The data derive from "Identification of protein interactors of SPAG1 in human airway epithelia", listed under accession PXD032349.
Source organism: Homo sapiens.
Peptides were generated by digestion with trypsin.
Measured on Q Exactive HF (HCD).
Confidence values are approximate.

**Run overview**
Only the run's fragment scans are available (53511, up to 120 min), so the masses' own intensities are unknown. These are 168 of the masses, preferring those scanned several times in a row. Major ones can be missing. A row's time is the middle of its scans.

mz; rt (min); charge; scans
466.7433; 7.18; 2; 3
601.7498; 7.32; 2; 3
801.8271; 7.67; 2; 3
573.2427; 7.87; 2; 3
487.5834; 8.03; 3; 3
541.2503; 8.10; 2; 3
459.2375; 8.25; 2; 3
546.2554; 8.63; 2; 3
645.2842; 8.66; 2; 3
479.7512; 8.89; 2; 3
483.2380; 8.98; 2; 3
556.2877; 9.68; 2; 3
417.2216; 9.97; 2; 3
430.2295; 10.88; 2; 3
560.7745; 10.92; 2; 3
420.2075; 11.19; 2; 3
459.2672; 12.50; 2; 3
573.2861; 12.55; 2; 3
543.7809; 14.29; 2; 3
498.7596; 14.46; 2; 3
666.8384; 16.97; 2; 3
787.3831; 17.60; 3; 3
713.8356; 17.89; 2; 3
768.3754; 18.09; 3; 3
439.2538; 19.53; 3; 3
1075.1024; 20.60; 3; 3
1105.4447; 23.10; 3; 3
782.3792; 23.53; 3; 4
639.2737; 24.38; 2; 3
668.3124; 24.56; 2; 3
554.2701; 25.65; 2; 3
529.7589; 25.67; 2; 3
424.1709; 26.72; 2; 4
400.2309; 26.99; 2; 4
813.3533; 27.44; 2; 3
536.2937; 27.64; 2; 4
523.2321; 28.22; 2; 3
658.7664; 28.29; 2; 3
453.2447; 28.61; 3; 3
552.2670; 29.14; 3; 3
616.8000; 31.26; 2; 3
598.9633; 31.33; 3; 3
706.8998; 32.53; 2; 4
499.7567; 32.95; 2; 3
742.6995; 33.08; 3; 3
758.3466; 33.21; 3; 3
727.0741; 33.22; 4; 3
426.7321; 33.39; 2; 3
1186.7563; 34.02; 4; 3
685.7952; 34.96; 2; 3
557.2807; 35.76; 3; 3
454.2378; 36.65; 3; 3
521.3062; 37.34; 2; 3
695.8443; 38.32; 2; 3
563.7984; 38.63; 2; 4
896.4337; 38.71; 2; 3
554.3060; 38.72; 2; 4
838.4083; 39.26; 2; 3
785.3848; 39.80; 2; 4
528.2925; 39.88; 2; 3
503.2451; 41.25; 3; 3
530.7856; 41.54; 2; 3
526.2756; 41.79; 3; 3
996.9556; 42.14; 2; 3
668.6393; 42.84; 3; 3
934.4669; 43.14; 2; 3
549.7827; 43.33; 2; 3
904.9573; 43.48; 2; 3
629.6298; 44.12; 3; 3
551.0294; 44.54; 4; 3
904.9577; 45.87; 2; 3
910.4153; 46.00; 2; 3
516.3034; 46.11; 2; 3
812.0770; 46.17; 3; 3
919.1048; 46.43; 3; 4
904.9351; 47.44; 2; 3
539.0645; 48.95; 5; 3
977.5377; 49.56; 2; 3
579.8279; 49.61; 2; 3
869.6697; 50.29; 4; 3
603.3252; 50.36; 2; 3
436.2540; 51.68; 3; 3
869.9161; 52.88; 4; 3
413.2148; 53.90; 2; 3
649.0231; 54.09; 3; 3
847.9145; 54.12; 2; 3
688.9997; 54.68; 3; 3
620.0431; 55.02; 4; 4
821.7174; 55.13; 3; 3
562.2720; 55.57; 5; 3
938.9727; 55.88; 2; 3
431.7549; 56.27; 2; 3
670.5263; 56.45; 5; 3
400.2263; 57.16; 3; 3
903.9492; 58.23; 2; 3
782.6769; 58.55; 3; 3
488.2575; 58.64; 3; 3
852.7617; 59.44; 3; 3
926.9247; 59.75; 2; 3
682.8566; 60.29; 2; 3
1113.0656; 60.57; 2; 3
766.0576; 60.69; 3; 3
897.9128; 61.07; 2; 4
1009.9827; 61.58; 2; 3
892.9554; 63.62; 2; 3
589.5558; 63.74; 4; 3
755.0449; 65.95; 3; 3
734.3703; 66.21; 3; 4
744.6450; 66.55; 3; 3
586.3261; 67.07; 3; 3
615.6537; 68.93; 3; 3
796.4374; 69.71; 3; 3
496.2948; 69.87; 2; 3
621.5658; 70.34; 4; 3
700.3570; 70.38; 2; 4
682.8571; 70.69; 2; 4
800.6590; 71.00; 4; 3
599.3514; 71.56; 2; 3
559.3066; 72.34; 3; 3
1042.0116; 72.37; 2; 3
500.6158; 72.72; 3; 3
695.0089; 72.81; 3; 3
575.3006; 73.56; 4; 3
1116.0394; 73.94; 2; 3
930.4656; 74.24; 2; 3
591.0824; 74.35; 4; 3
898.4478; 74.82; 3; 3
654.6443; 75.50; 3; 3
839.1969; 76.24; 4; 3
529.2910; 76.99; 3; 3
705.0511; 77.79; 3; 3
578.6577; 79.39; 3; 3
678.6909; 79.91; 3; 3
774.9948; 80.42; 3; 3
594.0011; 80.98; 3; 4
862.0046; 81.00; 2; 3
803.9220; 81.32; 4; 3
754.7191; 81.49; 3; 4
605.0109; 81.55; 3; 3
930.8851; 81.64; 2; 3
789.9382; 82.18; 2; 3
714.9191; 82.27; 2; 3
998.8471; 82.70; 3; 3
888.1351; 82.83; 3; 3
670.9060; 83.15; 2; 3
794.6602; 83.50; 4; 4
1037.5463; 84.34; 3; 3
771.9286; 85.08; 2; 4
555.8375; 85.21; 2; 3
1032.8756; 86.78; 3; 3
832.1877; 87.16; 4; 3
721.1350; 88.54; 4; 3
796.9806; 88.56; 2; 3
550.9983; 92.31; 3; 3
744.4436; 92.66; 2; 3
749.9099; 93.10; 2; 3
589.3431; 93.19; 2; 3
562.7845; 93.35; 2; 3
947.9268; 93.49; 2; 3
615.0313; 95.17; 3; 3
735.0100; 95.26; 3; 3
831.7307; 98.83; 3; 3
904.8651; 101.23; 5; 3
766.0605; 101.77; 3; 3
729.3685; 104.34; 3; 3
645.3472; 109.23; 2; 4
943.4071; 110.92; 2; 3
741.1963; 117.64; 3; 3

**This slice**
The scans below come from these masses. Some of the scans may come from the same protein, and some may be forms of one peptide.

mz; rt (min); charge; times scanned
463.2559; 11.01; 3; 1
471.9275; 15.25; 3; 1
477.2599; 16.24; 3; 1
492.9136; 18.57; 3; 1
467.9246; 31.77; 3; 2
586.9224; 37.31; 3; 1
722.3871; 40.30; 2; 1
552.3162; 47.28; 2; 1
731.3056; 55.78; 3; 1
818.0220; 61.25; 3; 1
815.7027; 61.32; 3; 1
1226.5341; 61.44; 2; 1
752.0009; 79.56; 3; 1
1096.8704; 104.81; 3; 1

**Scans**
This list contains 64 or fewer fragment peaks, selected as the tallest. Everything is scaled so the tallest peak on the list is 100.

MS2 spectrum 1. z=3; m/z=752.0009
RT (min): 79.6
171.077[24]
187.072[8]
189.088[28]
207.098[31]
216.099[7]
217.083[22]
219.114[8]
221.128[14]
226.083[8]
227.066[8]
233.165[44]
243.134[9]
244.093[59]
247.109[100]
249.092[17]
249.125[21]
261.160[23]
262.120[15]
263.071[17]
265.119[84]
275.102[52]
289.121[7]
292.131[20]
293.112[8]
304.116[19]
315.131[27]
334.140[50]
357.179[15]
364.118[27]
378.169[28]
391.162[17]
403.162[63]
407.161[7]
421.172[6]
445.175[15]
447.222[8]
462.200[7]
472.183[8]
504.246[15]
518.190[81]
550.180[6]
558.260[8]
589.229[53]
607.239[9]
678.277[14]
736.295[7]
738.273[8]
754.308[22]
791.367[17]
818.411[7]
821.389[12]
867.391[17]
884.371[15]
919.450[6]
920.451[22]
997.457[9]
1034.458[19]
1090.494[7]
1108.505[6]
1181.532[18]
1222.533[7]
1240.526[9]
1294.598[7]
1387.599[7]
Peaks accounted for:
ion	m/z
y2	207.098
y8	884.371
y9	997.457
y11	1240.526
y12	1387.599
b2	293.112
b3	421.172
b5	607.239
b6	754.308
b7	867.391
y2-18	189.088
y3-18	304.116
y7-18	738.273
y11-18	1222.533
b2-18	275.102
b3-18	403.162
b4-18	518.190
b5-18	589.229
b6-18	736.295
a2	265.119
QDA internal	315.131
DAF internal	334.140
NEL internal	357.179
TM(ox)D internal	364.118
FNE internal	391.162
YQD internal	407.161
DAFL internal	447.222
QDAF internal	462.200
LFNE internal	504.246
Top hit: EYQDAFLFNELKGETM(ox)DTS (very high)
From: RuvB-like 2 (RUVBL2, Q9Y230)

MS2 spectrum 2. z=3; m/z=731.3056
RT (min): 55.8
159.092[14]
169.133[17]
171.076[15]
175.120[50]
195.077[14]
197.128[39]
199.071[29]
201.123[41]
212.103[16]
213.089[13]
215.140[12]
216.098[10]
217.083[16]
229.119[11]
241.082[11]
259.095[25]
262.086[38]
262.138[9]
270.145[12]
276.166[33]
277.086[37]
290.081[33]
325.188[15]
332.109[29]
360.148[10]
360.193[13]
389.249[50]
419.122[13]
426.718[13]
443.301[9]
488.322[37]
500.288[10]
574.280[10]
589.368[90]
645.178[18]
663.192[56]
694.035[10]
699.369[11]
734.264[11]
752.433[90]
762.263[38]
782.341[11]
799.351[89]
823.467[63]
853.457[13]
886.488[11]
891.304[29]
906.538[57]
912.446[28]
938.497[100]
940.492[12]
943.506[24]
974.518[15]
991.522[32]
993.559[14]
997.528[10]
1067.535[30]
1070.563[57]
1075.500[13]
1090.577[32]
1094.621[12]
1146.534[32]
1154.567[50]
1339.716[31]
Peaks accounted for:
ion	m/z
y1	175.120
y2	276.166
y3	389.249
y4	488.322
y5	589.368
y6	752.433
y7	823.467
y8	938.497
y9	1067.535
y10	1154.567
b2	290.081
b3	419.122
b5	663.192
b6	762.263
b7	891.304
b5-18	645.178
a2	262.086
a6	734.264
LT-18 internal	197.128
SE-18 internal	199.071
TV internal	201.123
LT internal	215.140
SE internal	217.083
VE internal	229.119
EM(ox) internal	277.086
SED internal	332.109
Top hit: C(cam)EEEDVEM(ox)SEDAYTVLTR (very high)
From: RuvB-like 2 (RUVBL2, Q9Y230)

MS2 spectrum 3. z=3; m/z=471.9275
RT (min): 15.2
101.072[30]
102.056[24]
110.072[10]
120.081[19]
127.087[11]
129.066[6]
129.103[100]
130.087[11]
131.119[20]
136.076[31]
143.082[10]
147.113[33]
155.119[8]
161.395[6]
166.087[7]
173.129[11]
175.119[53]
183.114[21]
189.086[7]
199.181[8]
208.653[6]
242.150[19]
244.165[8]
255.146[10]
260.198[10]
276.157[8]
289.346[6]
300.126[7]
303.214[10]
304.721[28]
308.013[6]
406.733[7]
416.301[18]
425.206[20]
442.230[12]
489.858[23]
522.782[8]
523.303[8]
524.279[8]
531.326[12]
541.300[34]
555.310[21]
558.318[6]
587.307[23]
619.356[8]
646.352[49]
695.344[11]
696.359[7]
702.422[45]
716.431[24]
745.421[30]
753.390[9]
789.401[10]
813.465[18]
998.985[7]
Peaks accounted for:
ion	m/z
y1	175.119
y2	303.214
y3	416.301
y3^2	208.653
y4	531.326
y5	646.352
y6	745.421
b1	155.119
b4	442.230
b5	541.300
b4-17	425.206
immonium Q	101.072
immonium E	102.056
Top hit: (+26)-KGTEVQVDDIKR (moderate)
From: RuvB-like 2 (RUVBL2, Q9Y230), if the peptide is right

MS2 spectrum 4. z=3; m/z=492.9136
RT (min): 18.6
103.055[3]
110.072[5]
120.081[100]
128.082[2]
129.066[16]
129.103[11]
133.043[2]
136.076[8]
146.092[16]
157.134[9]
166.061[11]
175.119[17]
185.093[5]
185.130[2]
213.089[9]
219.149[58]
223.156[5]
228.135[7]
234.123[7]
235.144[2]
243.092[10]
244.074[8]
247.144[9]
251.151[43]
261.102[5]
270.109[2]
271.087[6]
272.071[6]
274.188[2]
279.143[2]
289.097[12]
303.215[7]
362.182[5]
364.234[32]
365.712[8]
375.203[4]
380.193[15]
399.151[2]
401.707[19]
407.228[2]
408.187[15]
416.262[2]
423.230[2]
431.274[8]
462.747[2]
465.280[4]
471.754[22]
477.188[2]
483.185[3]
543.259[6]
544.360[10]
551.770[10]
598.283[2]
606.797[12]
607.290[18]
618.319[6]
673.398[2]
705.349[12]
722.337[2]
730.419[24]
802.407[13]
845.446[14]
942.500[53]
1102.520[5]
Peaks accounted for:
ion	m/z
y1	175.119
y2	303.215
y3	431.274
y4	544.360
y5	673.398
y6	730.419
y6^2	365.712
y7	845.446
y7^2	423.230
y8	942.500
y8^2	471.754
y9	1102.520
y9^2	551.770
b2	247.144
b3	375.203
y8-18^2	462.747
y9-17^2	543.259
y10-18^2	606.797
y10-17^2	607.290
a2	219.149
PD-28 internal	185.093
PD internal	213.089
VQ internal	228.135
QC(cam)-28 internal	261.102
PDG internal	270.109
QC(cam) internal	289.097
PDGE internal	399.151
immonium F	120.081
immonium C(cam)	133.043
Top hit: FVQC(cam)PDGELQKR (very high)
From: RuvB-like 2 (RUVBL2, Q9Y230)

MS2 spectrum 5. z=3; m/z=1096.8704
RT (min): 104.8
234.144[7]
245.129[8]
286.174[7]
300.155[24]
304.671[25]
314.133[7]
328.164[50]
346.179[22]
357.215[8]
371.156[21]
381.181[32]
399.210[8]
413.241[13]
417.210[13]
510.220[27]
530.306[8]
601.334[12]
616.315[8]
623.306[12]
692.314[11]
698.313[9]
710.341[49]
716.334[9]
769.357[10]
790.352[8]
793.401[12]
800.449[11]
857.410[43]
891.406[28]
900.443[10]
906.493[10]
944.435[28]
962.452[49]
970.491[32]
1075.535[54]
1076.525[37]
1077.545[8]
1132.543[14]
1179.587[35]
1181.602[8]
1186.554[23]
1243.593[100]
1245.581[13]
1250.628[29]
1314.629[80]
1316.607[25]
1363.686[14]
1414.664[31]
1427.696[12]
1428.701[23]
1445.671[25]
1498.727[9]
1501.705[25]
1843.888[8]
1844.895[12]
Peaks accounted for:
ion	m/z
y2	234.144
y3	381.181
y4	510.220
y5	623.306
y6	710.341
y7	857.410
y8	970.491
y10	1186.554
y11	1243.593
y12	1314.629
y13	1427.696
y14	1498.727
y17	1843.888
b3	286.174
b4	357.215
b7	692.314
b9	891.406
b10	962.452
b11	1075.535
b12	1132.543
b15	1445.671
y8-64	906.493
y11-64	1179.587
y12-64	1250.628
b10-18	944.435
PF internal	245.129
PDT internal	314.133
GPDT internal	371.156
PFTA internal	417.210
PFTAIA internal	601.334
y17 isotope	1844.895
Top hit: TAIAM(ox)GMAQALGPDTPFTAIAGSEIFSLEM(ox)SK (low); or TAIAMGM(ox)AQALGPDTPFTAIAGSEIFSLEM(ox)SK (low)
From: RuvB-like 2 (RUVBL2, Q9Y230)

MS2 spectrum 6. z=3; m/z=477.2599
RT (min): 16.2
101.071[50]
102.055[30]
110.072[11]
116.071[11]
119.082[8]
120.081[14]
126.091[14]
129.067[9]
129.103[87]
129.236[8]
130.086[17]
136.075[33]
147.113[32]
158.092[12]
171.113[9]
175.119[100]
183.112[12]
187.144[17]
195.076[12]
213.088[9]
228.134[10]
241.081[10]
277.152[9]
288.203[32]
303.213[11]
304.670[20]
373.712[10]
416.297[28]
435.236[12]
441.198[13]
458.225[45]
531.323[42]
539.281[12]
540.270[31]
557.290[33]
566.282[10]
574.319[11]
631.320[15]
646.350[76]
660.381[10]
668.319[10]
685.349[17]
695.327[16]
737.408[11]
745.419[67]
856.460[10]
Peaks accounted for:
ion	m/z
y1	175.119
y2	303.213
y3	416.297
y4	531.323
y5	646.350
y6	745.419
b1	171.113
b2	228.134
b4	458.225
b5	557.290
b6	685.349
y1-17	158.092
y7-17	856.460
b4-17	441.198
b5-18	539.281
b5-17	540.270
b6-17	668.319
immonium Q	101.071
immonium E	102.055
Top hit: (ac)-KGTEVQVDDIKR (high)
From: RuvB-like 2 (RUVBL2, Q9Y230)

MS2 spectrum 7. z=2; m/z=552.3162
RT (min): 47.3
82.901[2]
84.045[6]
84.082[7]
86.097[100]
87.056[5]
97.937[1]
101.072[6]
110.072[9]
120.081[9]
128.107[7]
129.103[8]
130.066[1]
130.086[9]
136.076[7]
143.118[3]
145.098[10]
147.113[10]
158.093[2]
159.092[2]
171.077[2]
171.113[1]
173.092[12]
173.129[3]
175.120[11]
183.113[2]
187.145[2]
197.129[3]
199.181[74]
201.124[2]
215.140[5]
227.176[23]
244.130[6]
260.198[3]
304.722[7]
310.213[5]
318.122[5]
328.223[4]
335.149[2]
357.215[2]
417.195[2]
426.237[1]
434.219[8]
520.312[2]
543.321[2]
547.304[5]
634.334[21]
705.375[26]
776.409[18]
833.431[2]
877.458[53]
Peaks accounted for:
ion	m/z
y1	175.120
y2	335.149
y3	434.219
y4	547.304
y5	634.334
y6	705.375
y7	776.409
y8	877.458
b2	227.176
b3	328.223
y1-17	158.093
y2-17	318.122
y3-17	417.195
b3-18	310.213
a2	199.181
TA-28 internal	145.098
TA internal	173.092
SL-28 internal	173.129
SL-18 internal	183.113
IT-28 internal	187.145
IT-18 internal	197.129
SL internal	201.124
IT internal	215.140
TAA internal	244.130
ITAA internal	357.215
immonium L/I	86.097
Top hit: LITAASLVC(cam)R (very high)
From: RuvB-like 2 (RUVBL2, Q9Y230)

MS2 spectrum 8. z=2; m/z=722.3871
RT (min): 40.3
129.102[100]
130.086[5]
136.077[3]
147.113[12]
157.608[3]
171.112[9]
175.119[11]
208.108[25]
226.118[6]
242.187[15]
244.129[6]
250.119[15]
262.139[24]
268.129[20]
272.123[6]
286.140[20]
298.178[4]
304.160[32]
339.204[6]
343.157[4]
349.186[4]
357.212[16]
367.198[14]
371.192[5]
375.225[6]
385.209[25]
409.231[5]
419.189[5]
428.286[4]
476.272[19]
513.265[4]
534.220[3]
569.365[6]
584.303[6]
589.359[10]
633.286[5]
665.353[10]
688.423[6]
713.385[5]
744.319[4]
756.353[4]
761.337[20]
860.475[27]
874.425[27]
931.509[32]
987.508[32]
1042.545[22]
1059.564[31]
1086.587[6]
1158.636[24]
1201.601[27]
Peaks accounted for:
ion	m/z
y1	147.113
y2	262.139
y3	375.225
y4	476.272
y5	589.359
y6	688.423
y8	860.475
y9	931.509
y10	1059.564
y11	1158.636
b2	286.140
b3	385.209
b4	513.265
b5	584.303
b7	756.353
y1-18	129.102
y1-17	130.086
y2-18	244.129
y10-17	1042.545
b2-18	268.129
b3-18	367.198
a3	357.212
precursor-18^2	713.385
GDV internal	272.123
Top hit: (ac)-DKVQAGDVITIDK (high)
From: RuvB-like 2 (RUVBL2, Q9Y230)

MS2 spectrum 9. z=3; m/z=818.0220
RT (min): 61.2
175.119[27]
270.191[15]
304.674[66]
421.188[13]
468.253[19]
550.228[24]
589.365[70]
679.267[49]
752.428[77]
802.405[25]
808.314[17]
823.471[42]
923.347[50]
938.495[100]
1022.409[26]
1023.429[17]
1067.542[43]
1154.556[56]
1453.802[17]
Relative to scan 2, this peptide measures about 260.15 Da heavier. Recurring here: scan 2's y1, y5, y6, y7, y8, y9 and y10. Moved by the same mass: that scan's b2 to 550.228 (b4 here), b3 to 679.267 (b5 here), b5 to 923.347 (b7 here), b6 to 1022.409 (b8 here).
Peaks accounted for:
ion	m/z
y1	175.119
y5	589.365
y6	752.428
y7	823.471
y8	938.495
y9	1067.542
y10	1154.556
b2	270.191
b3	421.188
b4	550.228
b5	679.267
b6	808.314
b7	923.347
b8	1022.409
Top hit: IRC(triox)EEEDVEM(ox)SEDAYTVLTR (high)
From: RuvB-like 2 (RUVBL2, Q9Y230)

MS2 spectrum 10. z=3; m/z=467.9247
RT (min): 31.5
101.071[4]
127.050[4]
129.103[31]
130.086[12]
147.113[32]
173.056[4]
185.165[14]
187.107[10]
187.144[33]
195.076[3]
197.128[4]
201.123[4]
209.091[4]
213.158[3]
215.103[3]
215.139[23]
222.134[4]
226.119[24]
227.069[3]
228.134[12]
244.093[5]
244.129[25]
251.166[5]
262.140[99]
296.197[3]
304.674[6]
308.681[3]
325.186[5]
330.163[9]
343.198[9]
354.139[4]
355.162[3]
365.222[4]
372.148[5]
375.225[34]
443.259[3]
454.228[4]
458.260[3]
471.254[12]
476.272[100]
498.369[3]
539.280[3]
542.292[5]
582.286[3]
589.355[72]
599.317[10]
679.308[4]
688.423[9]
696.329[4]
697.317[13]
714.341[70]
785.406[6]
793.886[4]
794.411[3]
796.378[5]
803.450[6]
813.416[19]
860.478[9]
Against scan 8, this peptide measures about 42.01 Da lighter. Shared peaks include that scan's y1, y2, y3, y4, y5, y6 and y8. Moved by the same mass: that scan's b2 to 244.129, b3 to 343.198, b4 to 471.254, b5 to 542.292, b7 to 714.341.
Peaks accounted for:
ion	m/z
y1	147.113
y2	262.140
y3	375.225
y4	476.272
y5	589.355
y6	688.423
y7	803.450
y8	860.478
b2	244.129
b3	343.198
b4	471.254
b5	542.292
b6	599.317
b7	714.341
b8	813.416
y1-18	129.103
y1-17	130.086
y4-18	458.260
b2-18	226.119
b3-18	325.186
b4-17	454.228
b6-17	582.286
b7-18	696.329
b7-17	697.317
b8-17	796.378
a4	443.259
GD internal	173.056
VI-28 internal	185.165
DV-28 internal	187.107
IT-28 internal	187.144
IT-18 internal	197.128
VI internal	213.158
DV internal	215.103
IT internal	215.139
VQ internal	228.134
AGD internal	244.093
TID internal	330.163
QAGD internal	372.148
immonium Q	101.071
Top hit: DKVQAGDVITIDK (very high)
From: RuvB-like 2 (RUVBL2, Q9Y230)

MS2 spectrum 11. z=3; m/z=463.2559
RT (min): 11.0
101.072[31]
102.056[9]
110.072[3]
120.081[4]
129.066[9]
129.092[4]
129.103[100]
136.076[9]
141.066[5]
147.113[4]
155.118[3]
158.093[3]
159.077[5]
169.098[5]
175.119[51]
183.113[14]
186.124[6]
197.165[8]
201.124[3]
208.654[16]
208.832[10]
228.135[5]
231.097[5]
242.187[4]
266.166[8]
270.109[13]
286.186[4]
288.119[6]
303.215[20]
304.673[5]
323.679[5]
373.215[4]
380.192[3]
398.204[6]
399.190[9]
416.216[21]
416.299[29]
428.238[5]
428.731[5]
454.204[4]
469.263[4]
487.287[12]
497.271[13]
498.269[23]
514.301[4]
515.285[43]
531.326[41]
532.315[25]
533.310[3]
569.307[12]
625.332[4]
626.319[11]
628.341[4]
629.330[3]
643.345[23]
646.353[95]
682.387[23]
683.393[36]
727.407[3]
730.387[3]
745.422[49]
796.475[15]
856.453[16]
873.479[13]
Relative to scan 6, this peptide measures about 42.01 Da lighter. Shared peaks include scan 6's y1, y2, y3, y4, y5 and y6. Shifted by that mass: scan 6's b2 to 186.124, b4 to 416.216, b5 to 515.285, b6 to 643.345.
Peaks accounted for:
ion	m/z
y1	175.119
y2	303.215
y3	416.299
y3^2	208.654
y4	531.326
y4^2	266.166
y5	646.353
y5^2	323.679
y6	745.422
y6^2	373.215
y7	873.479
b2	186.124
b4	416.216
b5	515.285
b6	643.345
y1-17	158.093
y2-17	286.186
y4-17	514.301
y5-18	628.341
y5-17	629.330
y6-18	727.407
y7-17	856.453
y7-18^2	428.238
y7-17^2	428.731
b2-17	169.098
b4-18	398.204
b4-17	399.190
b5-18	497.271
b6-18	625.332
b6-17	626.319
a5	487.287
GT-18 internal	141.066
GT internal	159.077
VQ internal	228.135
TE internal	231.097
IK internal	242.187
GTE-18 internal	270.109
GTE internal	288.119
immonium Q	101.072
immonium E	102.056
Top hit: KGTEVQVDDIKR (very high)
From: RuvB-like 2 (RUVBL2, Q9Y230)

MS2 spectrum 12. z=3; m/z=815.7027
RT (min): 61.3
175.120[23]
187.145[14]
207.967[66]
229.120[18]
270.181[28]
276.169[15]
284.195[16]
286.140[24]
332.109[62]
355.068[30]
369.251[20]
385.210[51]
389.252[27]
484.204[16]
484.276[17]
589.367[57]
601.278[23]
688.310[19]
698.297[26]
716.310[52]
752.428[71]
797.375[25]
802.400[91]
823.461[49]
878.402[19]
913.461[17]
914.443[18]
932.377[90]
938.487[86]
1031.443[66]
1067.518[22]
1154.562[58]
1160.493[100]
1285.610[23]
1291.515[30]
Relative to scan 9, the neutral mass is about 6.96 Da lighter. Recurring here: scan 9's y1, y5, y6, y7, y8, y9 and y10.
Peaks accounted for:
ion	m/z
y1	175.120
y2	276.169
y3	389.252
y5	589.367
y6	752.428
y7	823.461
y8	938.487
y9	1067.518
y10	1154.562
y11	1285.610
b5	688.310
b7	932.377
b8	1031.443
b9	1160.493
b10	1291.515
VE internal	229.120
SED internal	332.109
Top hit: IRC(cam)EEEDVEMSEDAYTVLTR (very high)
From: RuvB-like 2 (RUVBL2, Q9Y230)

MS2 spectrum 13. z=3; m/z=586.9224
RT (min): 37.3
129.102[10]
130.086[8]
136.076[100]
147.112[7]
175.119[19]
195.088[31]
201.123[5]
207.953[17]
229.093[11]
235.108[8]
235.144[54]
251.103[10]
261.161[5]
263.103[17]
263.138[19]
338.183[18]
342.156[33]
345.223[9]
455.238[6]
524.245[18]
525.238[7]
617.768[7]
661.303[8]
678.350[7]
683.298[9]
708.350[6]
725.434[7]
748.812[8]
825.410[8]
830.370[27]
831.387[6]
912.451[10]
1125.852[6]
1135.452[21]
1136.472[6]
Peaks accounted for:
ion	m/z
y1	175.119
y2	338.183
y4	524.245
y5	661.303
y9	1135.452
y10^2	617.768
y12^2	748.812
b2	263.138
b4	525.238
a2	235.144
HG internal	195.088
FD-28 internal	235.108
FD internal	263.103
immonium Y	136.076
Top hit: YVFDVGC(cam)EQHGEYR (very high)
From: Radial spoke head 1 homolog (RSPH1, Q8WYR4)

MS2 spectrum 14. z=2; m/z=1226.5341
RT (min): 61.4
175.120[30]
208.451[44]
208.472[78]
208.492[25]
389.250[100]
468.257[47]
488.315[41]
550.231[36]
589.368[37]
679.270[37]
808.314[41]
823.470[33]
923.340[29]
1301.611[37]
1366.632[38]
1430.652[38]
Same neutral mass as scan 9, in a different charge state and at about the same time. Recurring here: scan 9's b4, b5, b6, b7, y1, y5 and y7.
Peaks accounted for:
ion	m/z
y1	175.120
y3	389.250
y4	488.315
y5	589.368
y7	823.470
y11	1301.611
y12	1430.652
b4	550.231
b5	679.270
b6	808.314
b7	923.340
Top hit: IRC(triox)EEEDVEM(ox)SEDAYTVLTR (high)
From: RuvB-like 2 (RUVBL2, Q9Y230)

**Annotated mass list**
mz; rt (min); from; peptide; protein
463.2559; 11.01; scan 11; KGTEVQVDDIKR; RUVBL2
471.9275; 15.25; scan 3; (+26)-KGTEVQVDDIKR (uncertain); RUVBL2, if the peptide is right
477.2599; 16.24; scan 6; (ac)-KGTEVQVDDIKR; RUVBL2
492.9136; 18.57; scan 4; FVQC(cam)PDGELQKR; RUVBL2
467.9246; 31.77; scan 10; DKVQAGDVITIDK; RUVBL2
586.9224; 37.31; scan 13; YVFDVGC(cam)EQHGEYR; RSPH1
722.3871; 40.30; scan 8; (ac)-DKVQAGDVITIDK; RUVBL2
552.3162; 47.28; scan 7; LITAASLVC(cam)R; RUVBL2
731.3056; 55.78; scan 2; C(cam)EEEDVEM(ox)SEDAYTVLTR; RUVBL2
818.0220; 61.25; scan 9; IRC(triox)EEEDVEM(ox)SEDAYTVLTR; RUVBL2
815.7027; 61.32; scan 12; IRC(cam)EEEDVEMSEDAYTVLTR; RUVBL2
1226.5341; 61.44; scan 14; IRC(triox)EEEDVEM(ox)SEDAYTVLTR; RUVBL2
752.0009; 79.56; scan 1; EYQDAFLFNELKGETM(ox)DTS; RUVBL2
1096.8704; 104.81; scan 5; TAIAM(ox)GMAQALGPDTPFTAIAGSEIFSLEM(ox)SK (site uncertain); RUVBL2

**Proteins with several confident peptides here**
- Scans 1, 2, 4, 5, 6, 7, 8, 9, 10, 11, 12 and 14: 8 peptides of RuvB-like 2 (RUVBL2, Q9Y230). These scans cover residues 84-115, 185-197, 224-235, 373-392, 405-414, 417-428 and 445-463 of its 463 residues. Scan 3 may belong here too.